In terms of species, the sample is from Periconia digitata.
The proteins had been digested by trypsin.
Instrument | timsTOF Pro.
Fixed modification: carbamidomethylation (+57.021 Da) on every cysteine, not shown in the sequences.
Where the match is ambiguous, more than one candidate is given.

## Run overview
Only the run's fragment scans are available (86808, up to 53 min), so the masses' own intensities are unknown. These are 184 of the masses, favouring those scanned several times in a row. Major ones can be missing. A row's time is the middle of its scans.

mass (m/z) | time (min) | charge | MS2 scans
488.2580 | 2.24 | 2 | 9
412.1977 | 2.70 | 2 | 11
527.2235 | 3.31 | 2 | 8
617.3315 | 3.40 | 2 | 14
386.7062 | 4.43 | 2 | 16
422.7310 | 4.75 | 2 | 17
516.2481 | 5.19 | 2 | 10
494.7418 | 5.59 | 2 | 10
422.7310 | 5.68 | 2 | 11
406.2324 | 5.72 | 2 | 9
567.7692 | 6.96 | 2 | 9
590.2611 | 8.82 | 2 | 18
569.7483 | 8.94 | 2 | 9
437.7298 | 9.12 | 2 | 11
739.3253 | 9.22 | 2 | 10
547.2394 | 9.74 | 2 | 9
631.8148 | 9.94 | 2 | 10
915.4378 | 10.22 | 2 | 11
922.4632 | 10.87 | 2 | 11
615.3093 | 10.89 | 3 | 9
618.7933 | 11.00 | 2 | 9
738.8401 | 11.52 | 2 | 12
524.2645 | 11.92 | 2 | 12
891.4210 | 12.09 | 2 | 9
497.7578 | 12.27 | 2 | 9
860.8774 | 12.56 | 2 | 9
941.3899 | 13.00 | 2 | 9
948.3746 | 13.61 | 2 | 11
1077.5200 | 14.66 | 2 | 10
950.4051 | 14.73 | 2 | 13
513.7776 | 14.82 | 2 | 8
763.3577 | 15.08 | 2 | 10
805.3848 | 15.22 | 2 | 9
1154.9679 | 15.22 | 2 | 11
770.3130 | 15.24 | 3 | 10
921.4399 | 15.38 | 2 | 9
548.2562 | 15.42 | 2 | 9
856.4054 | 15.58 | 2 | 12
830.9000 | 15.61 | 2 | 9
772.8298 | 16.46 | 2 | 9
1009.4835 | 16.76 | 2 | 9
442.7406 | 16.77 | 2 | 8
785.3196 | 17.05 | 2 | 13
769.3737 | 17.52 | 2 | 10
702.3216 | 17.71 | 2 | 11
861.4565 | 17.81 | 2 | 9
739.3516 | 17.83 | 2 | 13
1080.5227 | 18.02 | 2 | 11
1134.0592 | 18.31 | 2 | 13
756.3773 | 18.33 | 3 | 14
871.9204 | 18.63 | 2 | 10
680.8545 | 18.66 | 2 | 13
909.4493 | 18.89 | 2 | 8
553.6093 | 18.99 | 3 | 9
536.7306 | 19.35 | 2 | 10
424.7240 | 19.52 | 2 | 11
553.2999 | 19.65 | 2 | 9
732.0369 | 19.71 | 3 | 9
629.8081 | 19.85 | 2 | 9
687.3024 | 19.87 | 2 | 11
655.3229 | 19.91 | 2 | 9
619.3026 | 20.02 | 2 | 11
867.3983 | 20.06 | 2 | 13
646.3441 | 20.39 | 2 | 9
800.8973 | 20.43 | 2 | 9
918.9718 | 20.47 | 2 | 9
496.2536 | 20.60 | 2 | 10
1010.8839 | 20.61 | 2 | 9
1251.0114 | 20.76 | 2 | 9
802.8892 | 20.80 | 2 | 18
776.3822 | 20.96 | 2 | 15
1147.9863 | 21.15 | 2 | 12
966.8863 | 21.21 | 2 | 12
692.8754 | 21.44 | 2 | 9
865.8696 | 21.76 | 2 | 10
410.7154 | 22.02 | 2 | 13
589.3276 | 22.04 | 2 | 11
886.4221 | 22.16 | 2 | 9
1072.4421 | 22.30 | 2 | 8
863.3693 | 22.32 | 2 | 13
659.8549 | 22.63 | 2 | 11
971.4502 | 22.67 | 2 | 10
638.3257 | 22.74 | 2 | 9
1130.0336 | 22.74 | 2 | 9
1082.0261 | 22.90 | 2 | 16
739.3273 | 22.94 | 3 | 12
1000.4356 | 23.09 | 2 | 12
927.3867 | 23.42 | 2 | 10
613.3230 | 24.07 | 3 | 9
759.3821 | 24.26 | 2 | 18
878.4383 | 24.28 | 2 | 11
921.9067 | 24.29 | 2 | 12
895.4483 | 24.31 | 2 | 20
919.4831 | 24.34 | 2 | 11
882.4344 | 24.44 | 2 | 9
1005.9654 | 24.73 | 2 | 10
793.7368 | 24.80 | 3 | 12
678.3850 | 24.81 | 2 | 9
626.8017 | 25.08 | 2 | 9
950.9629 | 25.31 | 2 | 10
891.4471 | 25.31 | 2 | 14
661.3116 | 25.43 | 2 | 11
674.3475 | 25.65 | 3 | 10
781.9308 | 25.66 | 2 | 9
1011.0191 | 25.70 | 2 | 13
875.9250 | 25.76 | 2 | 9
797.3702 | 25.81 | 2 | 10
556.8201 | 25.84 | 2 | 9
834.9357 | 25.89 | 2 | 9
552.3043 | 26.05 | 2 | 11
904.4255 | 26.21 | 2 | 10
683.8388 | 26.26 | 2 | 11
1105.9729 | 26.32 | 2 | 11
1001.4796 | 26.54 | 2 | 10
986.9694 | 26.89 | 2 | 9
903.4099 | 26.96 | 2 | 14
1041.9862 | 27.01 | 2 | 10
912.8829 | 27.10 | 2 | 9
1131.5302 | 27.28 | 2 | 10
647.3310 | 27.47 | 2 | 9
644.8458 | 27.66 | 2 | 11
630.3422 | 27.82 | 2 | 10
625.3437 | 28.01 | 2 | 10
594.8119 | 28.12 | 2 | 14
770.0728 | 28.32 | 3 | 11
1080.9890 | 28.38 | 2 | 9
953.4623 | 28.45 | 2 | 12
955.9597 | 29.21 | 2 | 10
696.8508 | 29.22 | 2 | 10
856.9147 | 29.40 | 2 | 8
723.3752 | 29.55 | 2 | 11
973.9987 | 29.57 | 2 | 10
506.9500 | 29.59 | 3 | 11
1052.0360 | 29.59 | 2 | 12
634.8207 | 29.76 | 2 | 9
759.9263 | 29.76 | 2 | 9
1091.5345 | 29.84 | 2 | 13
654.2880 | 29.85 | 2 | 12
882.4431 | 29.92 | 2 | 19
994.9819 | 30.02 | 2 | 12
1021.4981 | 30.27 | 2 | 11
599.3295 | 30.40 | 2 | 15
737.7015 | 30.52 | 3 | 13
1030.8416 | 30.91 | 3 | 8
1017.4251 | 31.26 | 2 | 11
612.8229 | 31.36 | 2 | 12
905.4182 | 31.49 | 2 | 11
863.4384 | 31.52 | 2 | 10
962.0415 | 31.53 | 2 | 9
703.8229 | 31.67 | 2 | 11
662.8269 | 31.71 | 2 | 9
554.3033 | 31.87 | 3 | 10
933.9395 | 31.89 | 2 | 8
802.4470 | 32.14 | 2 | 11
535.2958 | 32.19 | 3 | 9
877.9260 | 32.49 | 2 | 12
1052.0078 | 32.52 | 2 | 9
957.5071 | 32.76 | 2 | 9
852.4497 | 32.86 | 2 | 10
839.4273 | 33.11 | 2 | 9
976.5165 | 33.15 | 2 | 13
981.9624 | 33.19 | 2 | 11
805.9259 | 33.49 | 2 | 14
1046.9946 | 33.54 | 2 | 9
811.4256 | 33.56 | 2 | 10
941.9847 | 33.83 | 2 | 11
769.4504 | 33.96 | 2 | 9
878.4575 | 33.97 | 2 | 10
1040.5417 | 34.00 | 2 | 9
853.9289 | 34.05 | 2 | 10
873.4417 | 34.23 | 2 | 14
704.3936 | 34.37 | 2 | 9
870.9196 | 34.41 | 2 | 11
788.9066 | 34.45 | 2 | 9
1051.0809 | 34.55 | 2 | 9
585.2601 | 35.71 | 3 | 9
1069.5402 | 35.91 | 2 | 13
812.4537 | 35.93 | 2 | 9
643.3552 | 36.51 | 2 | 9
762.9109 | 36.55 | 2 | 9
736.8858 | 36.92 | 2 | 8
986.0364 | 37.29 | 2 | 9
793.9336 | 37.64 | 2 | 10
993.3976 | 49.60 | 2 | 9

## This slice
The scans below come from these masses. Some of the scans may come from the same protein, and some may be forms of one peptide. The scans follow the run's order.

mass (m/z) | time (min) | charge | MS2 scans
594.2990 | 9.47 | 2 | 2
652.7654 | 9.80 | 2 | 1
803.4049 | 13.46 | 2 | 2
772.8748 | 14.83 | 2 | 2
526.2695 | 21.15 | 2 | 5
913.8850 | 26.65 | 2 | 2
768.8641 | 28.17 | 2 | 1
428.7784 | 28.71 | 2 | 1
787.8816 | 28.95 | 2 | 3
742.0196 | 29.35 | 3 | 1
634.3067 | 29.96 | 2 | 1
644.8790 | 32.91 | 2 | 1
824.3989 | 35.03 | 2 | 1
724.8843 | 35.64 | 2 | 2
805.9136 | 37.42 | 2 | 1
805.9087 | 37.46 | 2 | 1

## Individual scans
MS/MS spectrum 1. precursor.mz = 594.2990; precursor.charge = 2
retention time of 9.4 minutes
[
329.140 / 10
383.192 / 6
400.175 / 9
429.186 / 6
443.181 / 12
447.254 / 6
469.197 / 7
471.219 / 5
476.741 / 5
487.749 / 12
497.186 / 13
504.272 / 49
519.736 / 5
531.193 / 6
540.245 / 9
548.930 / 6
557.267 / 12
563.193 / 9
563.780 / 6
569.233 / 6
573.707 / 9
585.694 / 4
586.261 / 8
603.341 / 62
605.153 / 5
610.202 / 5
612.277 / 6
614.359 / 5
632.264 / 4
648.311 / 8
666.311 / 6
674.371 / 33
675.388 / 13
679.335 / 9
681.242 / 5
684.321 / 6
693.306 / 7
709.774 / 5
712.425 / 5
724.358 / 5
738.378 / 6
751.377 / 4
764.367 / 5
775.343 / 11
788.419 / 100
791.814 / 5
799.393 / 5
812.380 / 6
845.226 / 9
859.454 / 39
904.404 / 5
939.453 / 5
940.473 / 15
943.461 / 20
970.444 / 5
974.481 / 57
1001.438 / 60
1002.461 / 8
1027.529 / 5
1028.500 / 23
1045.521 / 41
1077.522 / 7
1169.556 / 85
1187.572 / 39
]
Fragment ions: 788.419 [y9], 603.341 [y7], 974.481 [y11], 504.272 [y6], 1045.521 [y12], 859.454 [y10], 674.371 [y8], 1028.500 [y12-NH3], 497.186 [b6-NH3], 487.749 [y11++], 329.140 [b4], 400.175 [b5], 666.311 [b8-H2O], 684.321 [b8], 812.380 [b10], 447.254 [y5], 970.444 [b12], 1027.529 [y12-H2O]
Top candidate: AAADANAVGASAAK 0.99
Source protein: EKC/KEOPS complex subunit GON7 (PDIGIT_LOCUS1050, A0A9W4U2X4)

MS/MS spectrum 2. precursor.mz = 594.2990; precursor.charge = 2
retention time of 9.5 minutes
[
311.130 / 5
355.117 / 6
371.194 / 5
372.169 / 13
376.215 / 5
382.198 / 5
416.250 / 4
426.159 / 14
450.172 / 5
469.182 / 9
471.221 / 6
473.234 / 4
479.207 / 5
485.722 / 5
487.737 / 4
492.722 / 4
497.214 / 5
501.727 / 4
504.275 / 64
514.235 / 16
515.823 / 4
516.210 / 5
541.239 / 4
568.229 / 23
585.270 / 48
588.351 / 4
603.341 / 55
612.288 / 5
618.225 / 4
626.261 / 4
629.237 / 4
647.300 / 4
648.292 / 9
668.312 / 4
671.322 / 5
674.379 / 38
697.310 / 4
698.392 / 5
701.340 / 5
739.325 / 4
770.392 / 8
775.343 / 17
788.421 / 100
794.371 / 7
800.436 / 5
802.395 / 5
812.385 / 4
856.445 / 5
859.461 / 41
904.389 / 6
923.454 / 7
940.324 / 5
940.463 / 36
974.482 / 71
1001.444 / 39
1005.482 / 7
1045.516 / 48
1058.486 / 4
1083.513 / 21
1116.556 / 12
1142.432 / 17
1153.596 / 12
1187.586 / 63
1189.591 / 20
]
Same precursor as scan 1 and at about the same time. Shared peaks include scan 1's b10, y6, y7, y8, y9, y10, y11 and y12.
Fragment ions: 788.421 [y9], 974.482 [y11], 504.275 [y6], 1187.586 [prec], 603.341 [y7], 1045.516 [y12], 859.461 [y10], 674.379 [y8], 568.229 [b7-NH3], 1116.556 [y13], 794.371 [b10-H2O], 376.215 [y4], 311.130 [b4-H2O], 812.385 [b10]
Top candidate: AAADANAVGASAAK 0.99
Source protein: EKC/KEOPS complex subunit GON7 (PDIGIT_LOCUS1050, A0A9W4U2X4)

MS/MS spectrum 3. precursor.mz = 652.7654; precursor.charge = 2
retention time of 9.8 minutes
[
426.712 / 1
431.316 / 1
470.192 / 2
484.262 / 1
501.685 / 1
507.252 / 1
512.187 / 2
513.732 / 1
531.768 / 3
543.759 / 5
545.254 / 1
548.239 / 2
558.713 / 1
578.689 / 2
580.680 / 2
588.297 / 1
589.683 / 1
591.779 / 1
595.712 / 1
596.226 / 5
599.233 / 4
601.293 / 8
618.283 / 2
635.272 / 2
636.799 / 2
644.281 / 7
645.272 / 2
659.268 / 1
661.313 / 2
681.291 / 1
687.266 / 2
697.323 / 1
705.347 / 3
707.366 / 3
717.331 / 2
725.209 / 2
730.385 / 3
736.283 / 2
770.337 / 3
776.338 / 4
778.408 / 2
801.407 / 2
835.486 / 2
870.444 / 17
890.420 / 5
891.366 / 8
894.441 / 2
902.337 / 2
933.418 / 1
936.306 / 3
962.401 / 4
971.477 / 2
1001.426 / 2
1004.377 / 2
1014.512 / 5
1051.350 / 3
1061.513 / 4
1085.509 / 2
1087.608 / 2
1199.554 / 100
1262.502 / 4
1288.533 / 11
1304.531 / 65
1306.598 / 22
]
Fragment ions: 1304.531 [prec], 891.366 [y7], 644.281 [y5-NH3], 962.401 [y8], 776.338 [y6], 661.313 [y5]
Top candidate: GGNNADDDELER 0.90
Source protein: EKC/KEOPS complex subunit GON7 (PDIGIT_LOCUS1050, A0A9W4U2X4)

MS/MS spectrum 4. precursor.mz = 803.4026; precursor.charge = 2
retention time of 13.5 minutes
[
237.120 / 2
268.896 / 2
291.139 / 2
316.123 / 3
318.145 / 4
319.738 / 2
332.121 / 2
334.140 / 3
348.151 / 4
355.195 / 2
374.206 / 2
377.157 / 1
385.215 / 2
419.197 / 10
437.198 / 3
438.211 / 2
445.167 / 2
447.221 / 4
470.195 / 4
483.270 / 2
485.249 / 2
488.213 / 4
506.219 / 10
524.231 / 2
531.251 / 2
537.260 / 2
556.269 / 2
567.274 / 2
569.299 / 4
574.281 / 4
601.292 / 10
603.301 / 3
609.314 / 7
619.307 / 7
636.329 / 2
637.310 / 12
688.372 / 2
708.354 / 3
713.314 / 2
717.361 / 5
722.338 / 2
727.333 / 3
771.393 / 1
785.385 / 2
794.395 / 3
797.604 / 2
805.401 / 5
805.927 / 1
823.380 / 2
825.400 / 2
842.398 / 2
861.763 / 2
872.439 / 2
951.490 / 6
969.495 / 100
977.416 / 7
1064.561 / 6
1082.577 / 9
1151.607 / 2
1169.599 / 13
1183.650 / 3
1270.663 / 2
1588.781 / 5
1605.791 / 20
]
Fragment ions: 969.495 [y9], 1605.791 [prec], 1169.599 [y11], 637.310 [b6], 506.219 [b5-H2O], 1082.577 [y10], 619.307 [b6-H2O], 951.490 [y9-H2O], 1064.561 [y10-H2O], 717.361 [y13++], 569.299 [y5], 318.145 [b3-H2O], 708.354 [y13-H2O++], 437.198 [b4], 794.395 [prec-H2O++], 1270.663 [y12], 872.439 [y8], 485.249 [y9++], 385.215 [y3], 1151.607 [y11-H2O], 524.231 [b5], 771.393 [y7]
Top candidate: ATYTSLPTTTSPHTK 0.99
Source protein: EKC/KEOPS complex subunit GON7 (PDIGIT_LOCUS1050, A0A9W4U2X4)

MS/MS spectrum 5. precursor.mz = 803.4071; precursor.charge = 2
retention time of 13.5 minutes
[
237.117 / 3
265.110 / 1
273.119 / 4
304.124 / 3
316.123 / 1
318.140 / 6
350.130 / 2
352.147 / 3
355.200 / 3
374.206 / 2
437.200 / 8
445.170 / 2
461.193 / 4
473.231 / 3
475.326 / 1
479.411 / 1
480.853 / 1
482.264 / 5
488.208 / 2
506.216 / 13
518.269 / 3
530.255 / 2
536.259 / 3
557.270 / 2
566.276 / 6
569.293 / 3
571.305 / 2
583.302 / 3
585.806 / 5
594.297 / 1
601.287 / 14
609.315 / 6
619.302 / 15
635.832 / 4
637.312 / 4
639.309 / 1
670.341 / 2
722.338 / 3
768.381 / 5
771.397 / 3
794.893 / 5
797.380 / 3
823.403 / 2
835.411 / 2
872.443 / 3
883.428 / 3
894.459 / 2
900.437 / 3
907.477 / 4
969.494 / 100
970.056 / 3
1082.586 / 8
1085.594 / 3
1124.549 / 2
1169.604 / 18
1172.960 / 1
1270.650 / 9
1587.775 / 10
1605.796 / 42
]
Same precursor as scan 4 and at about the same time. Recurring here: that scan's b6, y5, y7, y8, y9, y10, y11 and y12.
Fragment ions: 969.494 [y9], 1605.796 [prec], 1169.604 [y11], 619.302 [b6-H2O], 506.216 [b5-H2O], 1270.650 [y12], 437.200 [b4], 1082.586 [y10], 318.140 [b3-H2O], 609.315 [a6], 482.264 [y4], 794.893 [prec-NH3++], 637.312 [b6], 635.832 [y12++], 872.443 [y8], 352.147 [internal YTS], 771.397 [y7], 569.293 [y5], 670.341 [y6], 835.411 [b8], 1124.549 [b11]
Top candidate: ATYTSLPTTTSPHTK 0.99
Source protein: EKC/KEOPS complex subunit GON7 (PDIGIT_LOCUS1050, A0A9W4U2X4)

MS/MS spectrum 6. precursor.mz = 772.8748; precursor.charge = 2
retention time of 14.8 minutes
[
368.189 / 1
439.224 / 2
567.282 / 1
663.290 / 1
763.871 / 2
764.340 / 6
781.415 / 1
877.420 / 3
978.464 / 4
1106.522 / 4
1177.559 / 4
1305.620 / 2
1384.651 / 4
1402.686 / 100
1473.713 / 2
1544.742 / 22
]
Fragment ions: 1402.686 [y13], 1544.742 [prec], 764.340 [y6], 978.464 [y8], 1106.522 [y9], 1384.651 [y13-H2O], 1177.559 [y10], 877.420 [y7], 763.871 [prec-H2O++], 439.224 [b6], 1473.713 [y14], 1305.620 [y12], 781.415 [b9], 663.290 [y5], 567.282 [b7], 368.189 [b5]
Top candidate: AAPGAAQTITETEER 0.99
Source protein: Sm protein B (PDIGIT_LOCUS15001, A0A9W4UVP5)

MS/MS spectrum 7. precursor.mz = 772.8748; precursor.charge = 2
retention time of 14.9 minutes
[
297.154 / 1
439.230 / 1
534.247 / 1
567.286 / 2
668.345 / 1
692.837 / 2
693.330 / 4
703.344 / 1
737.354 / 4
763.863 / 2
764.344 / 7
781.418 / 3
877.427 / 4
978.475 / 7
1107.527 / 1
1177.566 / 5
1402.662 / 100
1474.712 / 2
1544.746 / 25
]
Same precursor as scan 6 and at about the same time. Recurring here: that scan's b6, b7, b9, y6, y7, y8, y10 and y13.
Fragment ions: 1402.662 [y13], 1544.746 [prec], 978.475 [y8], 764.344 [y6], 1177.566 [y10], 877.427 [y7], 693.330 [y13-NH3++], 737.354 [y14++], 781.418 [b9], 692.837 [y13-H2O++], 763.863 [prec-H2O++], 567.286 [b7], 439.230 [b6], 297.154 [b4], 668.345 [b8], 534.247 [y4]
Top candidate: AAPGAAQTITETEER 0.99
Source protein: Sm protein B (PDIGIT_LOCUS15001, A0A9W4UVP5)

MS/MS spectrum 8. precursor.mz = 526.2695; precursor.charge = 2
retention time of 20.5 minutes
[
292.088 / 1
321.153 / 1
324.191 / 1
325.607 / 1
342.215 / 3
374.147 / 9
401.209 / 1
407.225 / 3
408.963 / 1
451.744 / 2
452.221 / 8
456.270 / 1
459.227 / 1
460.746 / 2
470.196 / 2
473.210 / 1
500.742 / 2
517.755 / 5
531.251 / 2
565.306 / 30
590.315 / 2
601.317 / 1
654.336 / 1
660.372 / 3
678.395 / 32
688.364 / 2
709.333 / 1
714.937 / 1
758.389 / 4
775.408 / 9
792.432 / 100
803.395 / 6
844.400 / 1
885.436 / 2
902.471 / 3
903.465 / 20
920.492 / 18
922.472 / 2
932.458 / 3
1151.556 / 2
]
Fragment ions: 792.432 [y6], 678.395 [y5], 565.306 [y4], 903.465 [y7-NH3], 920.492 [y7], 775.408 [y6-NH3], 374.147 [b3], 452.221 [y3], 517.755 [prec-NH3++], 470.196 [b4-NH3], 460.746 [y7++], 321.153 [y2-NH3]
Top candidate: MQNLINYR 0.99
Source protein: Sm protein B (PDIGIT_LOCUS15001, A0A9W4UVP5)

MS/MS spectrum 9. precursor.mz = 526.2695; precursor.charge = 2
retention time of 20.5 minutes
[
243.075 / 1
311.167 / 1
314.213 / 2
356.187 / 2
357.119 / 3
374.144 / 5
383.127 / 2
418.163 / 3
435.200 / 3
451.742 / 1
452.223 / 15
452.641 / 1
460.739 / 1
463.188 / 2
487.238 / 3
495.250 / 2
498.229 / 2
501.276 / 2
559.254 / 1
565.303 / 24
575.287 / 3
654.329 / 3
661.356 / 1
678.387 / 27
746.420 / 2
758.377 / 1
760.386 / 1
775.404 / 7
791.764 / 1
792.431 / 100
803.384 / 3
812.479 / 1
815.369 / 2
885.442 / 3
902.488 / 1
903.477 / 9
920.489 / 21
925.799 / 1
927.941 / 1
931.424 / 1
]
The same precursor as scan 8 and at about the same time. Shared peaks include scan 8's b3, y3, y4, y5, y6 and y7.
Fragment ions: 792.431 [y6], 678.387 [y5], 565.303 [y4], 920.489 [y7], 452.223 [y3], 903.477 [y7-NH3], 775.404 [y6-NH3], 374.144 [b3], 487.238 [b4], 435.200 [y3-NH3], 357.119 [b3-NH3], 661.356 [y5-NH3], 243.075 [b2-NH3]
Top candidate: MQNLINYR 0.99
Source protein: Sm protein B (PDIGIT_LOCUS15001, A0A9W4UVP5)

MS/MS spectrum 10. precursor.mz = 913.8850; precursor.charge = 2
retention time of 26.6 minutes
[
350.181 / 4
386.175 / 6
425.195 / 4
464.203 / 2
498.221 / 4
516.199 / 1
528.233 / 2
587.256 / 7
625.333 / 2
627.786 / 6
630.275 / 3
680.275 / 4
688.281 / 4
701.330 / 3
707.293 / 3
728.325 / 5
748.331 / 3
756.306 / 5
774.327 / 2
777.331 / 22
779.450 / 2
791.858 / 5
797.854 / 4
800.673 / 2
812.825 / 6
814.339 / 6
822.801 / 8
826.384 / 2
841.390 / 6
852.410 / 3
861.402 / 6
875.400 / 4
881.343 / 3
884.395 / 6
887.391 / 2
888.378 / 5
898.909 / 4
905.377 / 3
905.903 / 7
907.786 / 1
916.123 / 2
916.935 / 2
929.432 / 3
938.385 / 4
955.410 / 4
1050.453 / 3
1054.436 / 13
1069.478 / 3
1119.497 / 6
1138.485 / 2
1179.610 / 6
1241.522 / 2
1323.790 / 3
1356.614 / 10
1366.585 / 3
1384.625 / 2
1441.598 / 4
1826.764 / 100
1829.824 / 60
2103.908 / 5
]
Fragment ions: 1826.764 [prec], 777.331 [y7], 1054.436 [y9], 587.256 [b5], 814.339 [y13++], 386.175 [b3], 756.306 [b6-NH3], 1441.598 [y12], 680.275 [y6], 905.377 [prec-NH3++], 1050.453 [b8], 464.203 [y4], 887.391 [b7]
Top candidate: AQWNSWNYPSEDSSR 0.99
Source protein: LysM domain-containing protein (PDIGIT_LOCUS1246, A0A9W4XK95)

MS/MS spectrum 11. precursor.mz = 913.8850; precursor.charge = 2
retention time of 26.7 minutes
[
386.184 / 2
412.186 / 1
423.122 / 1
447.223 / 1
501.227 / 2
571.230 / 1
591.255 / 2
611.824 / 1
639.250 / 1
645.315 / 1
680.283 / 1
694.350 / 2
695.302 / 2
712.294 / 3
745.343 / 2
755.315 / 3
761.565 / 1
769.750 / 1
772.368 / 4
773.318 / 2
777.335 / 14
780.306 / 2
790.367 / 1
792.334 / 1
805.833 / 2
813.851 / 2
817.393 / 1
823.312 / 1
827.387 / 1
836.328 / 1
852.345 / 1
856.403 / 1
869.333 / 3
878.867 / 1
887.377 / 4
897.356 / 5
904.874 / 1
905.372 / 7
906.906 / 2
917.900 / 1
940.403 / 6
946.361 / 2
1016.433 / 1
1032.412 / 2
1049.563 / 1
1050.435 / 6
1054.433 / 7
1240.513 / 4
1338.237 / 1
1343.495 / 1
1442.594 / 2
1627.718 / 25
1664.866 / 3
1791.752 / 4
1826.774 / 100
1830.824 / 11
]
The same precursor as scan 10 and at about the same time. The peaks in common include scan 10's b3, b7, b8, y6, y7 and y9.
Fragment ions: 1826.774 [prec], 777.335 [y7], 1054.433 [y9], 905.372 [prec-NH3++], 940.403 [y8], 1050.435 [b8], 1240.513 [y10], 887.377 [b7], 755.315 [b6-H2O], 712.294 [y12-H2O++], 1032.412 [b8-H2O], 386.184 [b3], 805.833 [y13-NH3++], 680.283 [y6], 904.874 [prec-H2O++]
Top candidate: AQWNSWNYPSEDSSR 0.90
Source protein: LysM domain-containing protein (PDIGIT_LOCUS1246, A0A9W4XK95)

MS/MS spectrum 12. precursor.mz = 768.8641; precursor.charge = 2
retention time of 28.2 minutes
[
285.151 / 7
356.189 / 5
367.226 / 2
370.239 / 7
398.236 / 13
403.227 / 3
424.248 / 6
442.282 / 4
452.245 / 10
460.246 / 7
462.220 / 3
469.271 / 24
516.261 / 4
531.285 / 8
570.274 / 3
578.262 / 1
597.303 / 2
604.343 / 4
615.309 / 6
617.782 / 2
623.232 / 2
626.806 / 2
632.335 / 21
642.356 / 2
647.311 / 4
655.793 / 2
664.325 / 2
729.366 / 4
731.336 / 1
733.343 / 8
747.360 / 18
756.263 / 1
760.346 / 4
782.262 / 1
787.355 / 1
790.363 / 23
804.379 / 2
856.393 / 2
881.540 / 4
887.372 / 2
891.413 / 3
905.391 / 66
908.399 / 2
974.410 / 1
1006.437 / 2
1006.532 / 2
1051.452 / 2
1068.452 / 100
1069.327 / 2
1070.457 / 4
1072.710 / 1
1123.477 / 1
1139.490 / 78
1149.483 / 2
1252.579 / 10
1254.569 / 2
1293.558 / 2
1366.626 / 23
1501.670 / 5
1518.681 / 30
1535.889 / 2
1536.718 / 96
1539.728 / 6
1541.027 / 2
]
Fragment ions: 1068.452 [y10], 1536.718 [prec], 1139.490 [y11], 905.391 [y9], 469.271 [b5], 790.363 [y8], 1366.626 [y13], 632.335 [b6], 747.360 [b7], 398.236 [b4], 452.245 [b5-NH3], 1252.579 [y12], 733.343 [y7], 531.285 [y5], 460.246 [y4], 370.239 [a4], 285.151 [b3], 615.309 [b6-NH3], 760.346 [prec-NH3++], 604.343 [a6], 891.413 [b9], 403.227 [y3], 804.379 [b8], 887.372 [y9-H2O], 617.782 [y12-H2O++], 1006.437 [b10], 787.355 [b8-NH3]
Top candidate: GLNLAYDGSDAGDLR 0.99
Source protein: Beta-glucuronidase C-terminal domain-containing protein (PDIGIT_LOCUS15409, A0A9W4UUQ1)

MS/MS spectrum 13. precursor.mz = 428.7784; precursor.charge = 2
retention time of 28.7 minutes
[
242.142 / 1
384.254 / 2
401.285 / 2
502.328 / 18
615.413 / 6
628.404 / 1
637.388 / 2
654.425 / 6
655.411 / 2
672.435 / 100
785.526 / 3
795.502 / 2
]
Fragment ions: 672.435 [y6], 502.328 [y4], 654.425 [y6-H2O], 615.413 [y5], 785.526 [y7], 655.411 [y6-NH3], 384.254 [y3-NH3], 401.285 [y3]
Top candidate: AIGLTIIR 0.99
Source protein: Sm protein B (PDIGIT_LOCUS15001, A0A9W4UVP5)

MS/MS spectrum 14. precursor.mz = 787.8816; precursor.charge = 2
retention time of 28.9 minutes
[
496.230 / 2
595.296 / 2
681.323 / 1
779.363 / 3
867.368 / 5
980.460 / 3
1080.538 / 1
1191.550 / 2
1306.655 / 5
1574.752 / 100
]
Fragment ions: 1574.752 [prec], 867.368 [y7], 1306.655 [y11], 980.460 [y8], 779.363 [prec-NH3++], 496.230 [b4], 595.296 [b5], 681.323 [y5]
Top candidate: HMNLVLADTEEFR 0.90
Source protein: Sm protein B (PDIGIT_LOCUS15001, A0A9W4UVP5)

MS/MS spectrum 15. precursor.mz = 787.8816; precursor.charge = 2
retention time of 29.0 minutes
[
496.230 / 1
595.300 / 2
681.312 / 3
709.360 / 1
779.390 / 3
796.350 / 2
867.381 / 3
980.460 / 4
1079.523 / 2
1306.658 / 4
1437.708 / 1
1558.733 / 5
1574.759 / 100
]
The same precursor as scan 14 and at about the same time. The peaks in common include that scan's b4, b5, y5, y7, y8 and y11.
Fragment ions: 1574.759 [prec], 1306.658 [y11], 980.460 [y8], 681.312 [y5], 867.381 [y7], 595.300 [b5], 796.350 [y6], 1079.523 [y9], 496.230 [b4], 1437.708 [y12]
Top candidate: HMNLVLADTEEFR 0.99
Source protein: Sm protein B (PDIGIT_LOCUS15001, A0A9W4UVP5)

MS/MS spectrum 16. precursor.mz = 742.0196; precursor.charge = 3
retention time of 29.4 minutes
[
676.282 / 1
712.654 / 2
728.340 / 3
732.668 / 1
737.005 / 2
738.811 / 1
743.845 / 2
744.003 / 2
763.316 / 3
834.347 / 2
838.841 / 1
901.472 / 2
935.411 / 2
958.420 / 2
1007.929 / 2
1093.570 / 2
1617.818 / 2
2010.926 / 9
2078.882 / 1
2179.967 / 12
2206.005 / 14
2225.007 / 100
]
Fragment ions: 763.316 [y7], 935.411 [y9], 1093.570 [b10], 834.347 [y8], 1617.818 [b16-H2O], 901.472 [b18-H2O++], 676.282 [y6]
Top candidate: TFTHALPPLDPVTASSSPDDR 0.90
Source protein: EKC/KEOPS complex subunit GON7 (PDIGIT_LOCUS1050, A0A9W4U2X4)

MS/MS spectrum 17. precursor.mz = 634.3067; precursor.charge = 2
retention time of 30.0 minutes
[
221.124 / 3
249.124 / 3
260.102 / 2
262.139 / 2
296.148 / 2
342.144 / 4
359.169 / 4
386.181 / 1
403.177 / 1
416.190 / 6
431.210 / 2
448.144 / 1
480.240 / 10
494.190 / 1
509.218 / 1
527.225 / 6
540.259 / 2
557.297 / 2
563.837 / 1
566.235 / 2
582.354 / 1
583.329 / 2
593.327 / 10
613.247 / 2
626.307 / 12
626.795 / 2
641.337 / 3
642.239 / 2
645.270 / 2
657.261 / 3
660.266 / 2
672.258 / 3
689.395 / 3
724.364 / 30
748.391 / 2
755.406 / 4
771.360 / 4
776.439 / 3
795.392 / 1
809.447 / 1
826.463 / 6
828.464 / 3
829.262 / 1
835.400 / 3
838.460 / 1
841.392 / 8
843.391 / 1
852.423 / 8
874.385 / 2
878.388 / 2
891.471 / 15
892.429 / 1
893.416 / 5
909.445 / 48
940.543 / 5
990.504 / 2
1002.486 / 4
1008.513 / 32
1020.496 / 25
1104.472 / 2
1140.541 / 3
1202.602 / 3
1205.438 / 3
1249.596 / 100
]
Fragment ions: 909.445 [y8], 1008.513 [y9], 724.364 [y6], 593.327 [y5], 480.240 [y4], 852.423 [y7], 841.392 [b8-H2O], 527.225 [b5-NH3], 416.190 [b4], 342.144 [b3-NH3], 771.360 [b7-NH3], 359.169 [b3], 835.400 [y7-NH3], 990.504 [y9-H2O], 262.139 [y2], 1104.472 [b10-NH3], 260.102 [b2], 892.429 [y8-NH3]
Top candidate: QMVGQMLAFDK 0.99
Source protein: Sm protein B (PDIGIT_LOCUS15001, A0A9W4UVP5)

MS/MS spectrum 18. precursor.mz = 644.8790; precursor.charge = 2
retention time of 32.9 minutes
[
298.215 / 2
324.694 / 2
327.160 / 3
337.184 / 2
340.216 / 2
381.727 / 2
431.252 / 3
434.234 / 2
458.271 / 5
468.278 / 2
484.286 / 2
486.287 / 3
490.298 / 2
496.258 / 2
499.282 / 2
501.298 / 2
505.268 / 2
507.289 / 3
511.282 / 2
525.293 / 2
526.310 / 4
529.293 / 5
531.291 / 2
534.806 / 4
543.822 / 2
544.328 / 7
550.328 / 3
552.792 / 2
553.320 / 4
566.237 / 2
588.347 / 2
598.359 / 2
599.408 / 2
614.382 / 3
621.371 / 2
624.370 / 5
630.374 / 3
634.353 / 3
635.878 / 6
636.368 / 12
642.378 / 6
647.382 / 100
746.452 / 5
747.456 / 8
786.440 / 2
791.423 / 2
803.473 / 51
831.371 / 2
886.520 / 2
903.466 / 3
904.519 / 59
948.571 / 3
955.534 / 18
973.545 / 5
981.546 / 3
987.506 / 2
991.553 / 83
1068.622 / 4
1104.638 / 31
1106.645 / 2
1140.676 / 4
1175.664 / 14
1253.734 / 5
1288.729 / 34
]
Fragment ions: 647.382 [y5], 991.553 [y9], 904.519 [y8], 803.473 [y7], 1104.638 [y10], 1175.664 [y11], 636.368 [prec-NH3++], 635.878 [prec-H2O++], 642.378 [b7], 624.370 [b7-H2O], 746.452 [y6], 973.545 [y9-H2O], 550.328 [y4], 486.287 [b5], 614.382 [a7], 588.347 [y11++], 468.278 [b5-H2O], 525.293 [b6-H2O], 298.215 [b3], 886.520 [y8-H2O], 786.440 [y7-NH3], 543.822 [y10-H2O++]
Top candidate: IALSTGVPYVLR 0.99
Source protein: Beta-glucuronidase C-terminal domain-containing protein (PDIGIT_LOCUS15409, A0A9W4UUQ1)

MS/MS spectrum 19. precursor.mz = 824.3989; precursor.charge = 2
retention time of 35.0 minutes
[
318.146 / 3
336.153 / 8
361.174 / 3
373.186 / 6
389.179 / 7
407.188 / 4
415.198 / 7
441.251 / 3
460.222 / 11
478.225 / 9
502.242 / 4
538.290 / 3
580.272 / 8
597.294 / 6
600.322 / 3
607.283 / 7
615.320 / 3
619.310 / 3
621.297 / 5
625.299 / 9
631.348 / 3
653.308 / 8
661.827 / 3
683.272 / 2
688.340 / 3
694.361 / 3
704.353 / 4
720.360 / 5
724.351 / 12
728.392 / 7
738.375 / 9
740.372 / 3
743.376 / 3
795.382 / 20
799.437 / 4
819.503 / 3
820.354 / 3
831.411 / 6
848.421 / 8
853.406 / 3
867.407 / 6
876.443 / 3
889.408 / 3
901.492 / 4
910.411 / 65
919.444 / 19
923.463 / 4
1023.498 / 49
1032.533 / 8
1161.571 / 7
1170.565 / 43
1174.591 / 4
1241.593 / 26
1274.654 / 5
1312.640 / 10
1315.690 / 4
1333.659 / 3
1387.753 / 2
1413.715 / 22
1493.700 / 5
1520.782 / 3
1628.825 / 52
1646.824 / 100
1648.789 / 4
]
Fragment ions: 910.411 [y8], 1023.498 [y9], 1170.565 [y10], 1241.593 [y11], 1413.715 [y13], 795.382 [y7], 724.351 [y6], 460.222 [b5-H2O], 1312.640 [y12], 625.299 [b6], 738.375 [b7], 478.225 [b5], 336.153 [b3], 653.308 [y5], 607.283 [b6-H2O], 389.179 [b4-H2O], 621.297 [y11++], 720.360 [b7-H2O], 407.188 [b4], 538.290 [y4], 853.406 [b8], 318.146 [b3-H2O]
Top candidate: AYTAAFLDAADDIYK 0.99
Source protein: Beta-glucuronidase C-terminal domain-containing protein (PDIGIT_LOCUS15409, A0A9W4UUQ1)

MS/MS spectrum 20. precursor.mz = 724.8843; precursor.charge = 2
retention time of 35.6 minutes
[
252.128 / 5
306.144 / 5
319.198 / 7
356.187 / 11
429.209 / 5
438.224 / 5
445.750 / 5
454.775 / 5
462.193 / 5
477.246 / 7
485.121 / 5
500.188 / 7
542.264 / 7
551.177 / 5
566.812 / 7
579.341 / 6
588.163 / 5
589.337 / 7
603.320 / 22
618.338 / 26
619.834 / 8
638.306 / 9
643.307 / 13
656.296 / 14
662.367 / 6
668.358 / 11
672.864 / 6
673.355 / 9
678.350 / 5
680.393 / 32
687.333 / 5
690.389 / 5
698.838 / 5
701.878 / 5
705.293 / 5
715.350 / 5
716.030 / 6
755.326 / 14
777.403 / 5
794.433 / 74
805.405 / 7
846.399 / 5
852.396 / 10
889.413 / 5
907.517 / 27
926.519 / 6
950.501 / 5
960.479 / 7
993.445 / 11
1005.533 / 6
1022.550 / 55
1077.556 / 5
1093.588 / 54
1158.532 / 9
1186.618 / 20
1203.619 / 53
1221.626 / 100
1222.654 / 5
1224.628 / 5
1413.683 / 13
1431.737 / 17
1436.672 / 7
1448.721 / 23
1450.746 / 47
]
Fragment ions: 1221.626 [y11], 794.433 [y7], 1022.550 [y9], 1093.588 [y10], 1203.619 [y11-H2O], 680.393 [y6], 907.517 [y8], 356.187 [b3], 638.306 [b6-NH3], 542.264 [b5], 319.198 [y3], 579.341 [y5], 1005.533 [y9-NH3], 445.750 [y8-NH3++], 777.403 [y7-NH3]
Top candidate: NLQADINTFLTAK 0.99
Source protein: EKC/KEOPS complex subunit GON7 (PDIGIT_LOCUS1050, A0A9W4U2X4)

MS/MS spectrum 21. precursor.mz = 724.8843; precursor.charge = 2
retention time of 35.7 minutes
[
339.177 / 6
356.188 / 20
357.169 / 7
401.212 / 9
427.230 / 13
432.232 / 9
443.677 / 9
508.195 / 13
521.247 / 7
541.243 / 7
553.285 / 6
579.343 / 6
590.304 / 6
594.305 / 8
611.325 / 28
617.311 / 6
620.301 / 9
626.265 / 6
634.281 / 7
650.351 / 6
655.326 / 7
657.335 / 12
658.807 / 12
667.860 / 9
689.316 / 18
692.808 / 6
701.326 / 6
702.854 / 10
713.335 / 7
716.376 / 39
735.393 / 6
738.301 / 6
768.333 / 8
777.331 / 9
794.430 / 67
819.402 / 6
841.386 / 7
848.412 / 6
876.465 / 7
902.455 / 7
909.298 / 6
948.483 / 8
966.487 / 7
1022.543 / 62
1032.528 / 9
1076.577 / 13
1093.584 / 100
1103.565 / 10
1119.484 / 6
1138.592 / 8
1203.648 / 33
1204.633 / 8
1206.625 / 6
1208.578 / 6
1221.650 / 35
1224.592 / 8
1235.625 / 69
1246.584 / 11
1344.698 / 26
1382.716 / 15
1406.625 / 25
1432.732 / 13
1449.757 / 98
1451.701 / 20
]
Same precursor as scan 20 and at about the same time. Recurring here: that scan's b3, y5, y7, y9, y10 and y11.
Fragment ions: 1093.584 [y10], 794.430 [y7], 1022.543 [y9], 716.376 [prec-NH3++], 1221.650 [y11], 1203.648 [y11-H2O], 611.325 [y11++], 356.188 [b3], 427.230 [b4], 1076.577 [y10-NH3], 667.860 [y12++], 1204.633 [y11-NH3], 655.326 [b6], 579.343 [y5]
Top candidate: NLQADINTFLTAK 0.99
Source protein: EKC/KEOPS complex subunit GON7 (PDIGIT_LOCUS1050, A0A9W4U2X4)

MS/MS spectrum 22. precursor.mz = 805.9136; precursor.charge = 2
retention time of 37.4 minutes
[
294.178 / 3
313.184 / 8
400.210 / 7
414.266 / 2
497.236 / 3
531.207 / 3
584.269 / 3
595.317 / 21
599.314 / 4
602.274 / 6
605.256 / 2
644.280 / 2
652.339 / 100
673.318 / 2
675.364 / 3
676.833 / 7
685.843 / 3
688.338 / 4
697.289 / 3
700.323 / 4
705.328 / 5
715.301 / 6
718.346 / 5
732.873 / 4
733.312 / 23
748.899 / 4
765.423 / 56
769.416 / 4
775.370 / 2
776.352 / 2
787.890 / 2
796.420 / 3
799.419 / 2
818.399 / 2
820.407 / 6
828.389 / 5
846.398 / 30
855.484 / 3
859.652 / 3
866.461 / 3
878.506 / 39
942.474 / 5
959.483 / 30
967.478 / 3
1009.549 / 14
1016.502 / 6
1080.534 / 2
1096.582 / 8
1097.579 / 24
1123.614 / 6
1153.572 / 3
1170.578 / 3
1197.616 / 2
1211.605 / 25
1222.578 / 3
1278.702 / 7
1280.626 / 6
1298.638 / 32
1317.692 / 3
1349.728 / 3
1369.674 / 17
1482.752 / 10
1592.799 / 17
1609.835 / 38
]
Fragment ions: 652.339 [y6], 765.423 [y7], 878.506 [y8], 1298.638 [y12], 846.398 [b9], 959.483 [b10], 1211.605 [y11], 733.312 [b8], 595.317 [y5], 1369.674 [y13], 1009.549 [y9], 1482.752 [y14], 313.184 [b4], 1096.582 [y10], 400.210 [b5], 676.833 [y13-NH3++], 715.301 [b8-H2O], 602.274 [b7], 1016.502 [b11], 1280.626 [y12-H2O], 828.389 [b9-H2O], 732.873 [y14-H2O++], 294.178 [y2], 1170.578 [b13], 497.236 [b6-H2O], 584.269 [b7-H2O], 818.399 [a9]
Top candidate: GAIASDSMIIGPGFFK 0.99
Source protein: Beta-glucuronidase C-terminal domain-containing protein (PDIGIT_LOCUS15409, A0A9W4UUQ1)

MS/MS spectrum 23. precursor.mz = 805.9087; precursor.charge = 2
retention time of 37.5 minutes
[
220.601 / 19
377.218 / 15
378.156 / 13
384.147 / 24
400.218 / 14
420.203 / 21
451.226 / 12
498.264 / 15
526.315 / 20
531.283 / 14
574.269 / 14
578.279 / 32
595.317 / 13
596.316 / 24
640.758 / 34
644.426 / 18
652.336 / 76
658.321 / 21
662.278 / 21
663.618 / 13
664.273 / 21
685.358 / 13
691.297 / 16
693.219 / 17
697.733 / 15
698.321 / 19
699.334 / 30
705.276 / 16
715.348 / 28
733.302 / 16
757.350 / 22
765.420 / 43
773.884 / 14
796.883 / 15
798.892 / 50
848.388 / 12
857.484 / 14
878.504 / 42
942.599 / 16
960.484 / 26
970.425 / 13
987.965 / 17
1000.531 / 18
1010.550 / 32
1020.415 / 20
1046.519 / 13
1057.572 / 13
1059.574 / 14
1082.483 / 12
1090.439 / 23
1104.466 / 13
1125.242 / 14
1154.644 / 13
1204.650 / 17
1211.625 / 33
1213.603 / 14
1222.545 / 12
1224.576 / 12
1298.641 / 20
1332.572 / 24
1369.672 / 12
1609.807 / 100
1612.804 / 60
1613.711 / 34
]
Same precursor as scan 22 and at about the same time. The peaks in common include that scan's b8, y5, y6, y7, y8, y11, y12 and y13.
Fragment ions: 652.336 [y6], 765.420 [y7], 878.504 [y8], 1211.625 [y11], 1298.641 [y12], 733.302 [b8], 498.264 [y4], 400.218 [b5], 595.317 [y5], 685.358 [y13++], 1369.672 [y13]
Top candidate: GAIASDSMIIGPGFFK 0.99
Source protein: Beta-glucuronidase C-terminal domain-containing protein (PDIGIT_LOCUS15409, A0A9W4UUQ1)

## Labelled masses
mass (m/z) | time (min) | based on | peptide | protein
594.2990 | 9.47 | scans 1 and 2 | AAADANAVGASAAK | EKC/KEOPS complex subunit GON7 (A0A9W4U2X4)
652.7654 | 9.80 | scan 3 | GGNNADDDELER | EKC/KEOPS complex subunit GON7 (A0A9W4U2X4)
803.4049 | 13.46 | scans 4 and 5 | ATYTSLPTTTSPHTK | EKC/KEOPS complex subunit GON7 (A0A9W4U2X4)
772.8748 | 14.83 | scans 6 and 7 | AAPGAAQTITETEER | Sm protein B (A0A9W4UVP5)
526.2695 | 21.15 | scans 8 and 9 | MQNLINYR | Sm protein B (A0A9W4UVP5)
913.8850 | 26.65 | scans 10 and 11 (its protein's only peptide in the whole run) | AQWNSWNYPSEDSSR | LysM domain-containing protein (A0A9W4XK95) (rests on one peptide)
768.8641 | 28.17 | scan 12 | GLNLAYDGSDAGDLR | Beta-glucuronidase C-terminal domain-containing protein (A0A9W4UUQ1)
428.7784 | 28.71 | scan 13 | AIGLTIIR | Sm protein B (A0A9W4UVP5)
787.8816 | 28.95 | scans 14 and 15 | HMNLVLADTEEFR | Sm protein B (A0A9W4UVP5)
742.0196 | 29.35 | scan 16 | TFTHALPPLDPVTASSSPDDR | EKC/KEOPS complex subunit GON7 (A0A9W4U2X4)
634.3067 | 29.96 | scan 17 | QMVGQMLAFDK | Sm protein B (A0A9W4UVP5)
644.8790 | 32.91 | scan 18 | IALSTGVPYVLR | Beta-glucuronidase C-terminal domain-containing protein (A0A9W4UUQ1)
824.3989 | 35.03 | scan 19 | AYTAAFLDAADDIYK | Beta-glucuronidase C-terminal domain-containing protein (A0A9W4UUQ1)
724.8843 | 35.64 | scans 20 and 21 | NLQADINTFLTAK | EKC/KEOPS complex subunit GON7 (A0A9W4U2X4)
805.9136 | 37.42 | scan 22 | GAIASDSMIIGPGFFK | Beta-glucuronidase C-terminal domain-containing protein (A0A9W4UUQ1)
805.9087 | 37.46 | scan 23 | GAIASDSMIIGPGFFK | Beta-glucuronidase C-terminal domain-containing protein (A0A9W4UUQ1)

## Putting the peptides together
- Scans 1, 2, 3, 4, 5, 16, 20 and 21: 5 peptides of EKC/KEOPS complex subunit GON7 (PDIGIT_LOCUS1050, A0A9W4U2X4). These scans cover residues 6-41, 54-66, 72-85 and 89-100 of its 110 residues.
- Scans 6, 7, 8, 9, 13, 14, 15 and 17: 5 peptides of Sm protein B (PDIGIT_LOCUS15001, A0A9W4UVP5). These scans cover residues 11-18, 28-51, 59-73 and 75-82 of its 210 residues.
- Scans 12, 18, 19, 22 and 23: 4 peptides of Beta-glucuronidase C-terminal domain-containing protein (PDIGIT_LOCUS15409, A0A9W4UUQ1). These scans cover residues 119-134, 148-162, 204-218 and 307-318 of its 574 residues.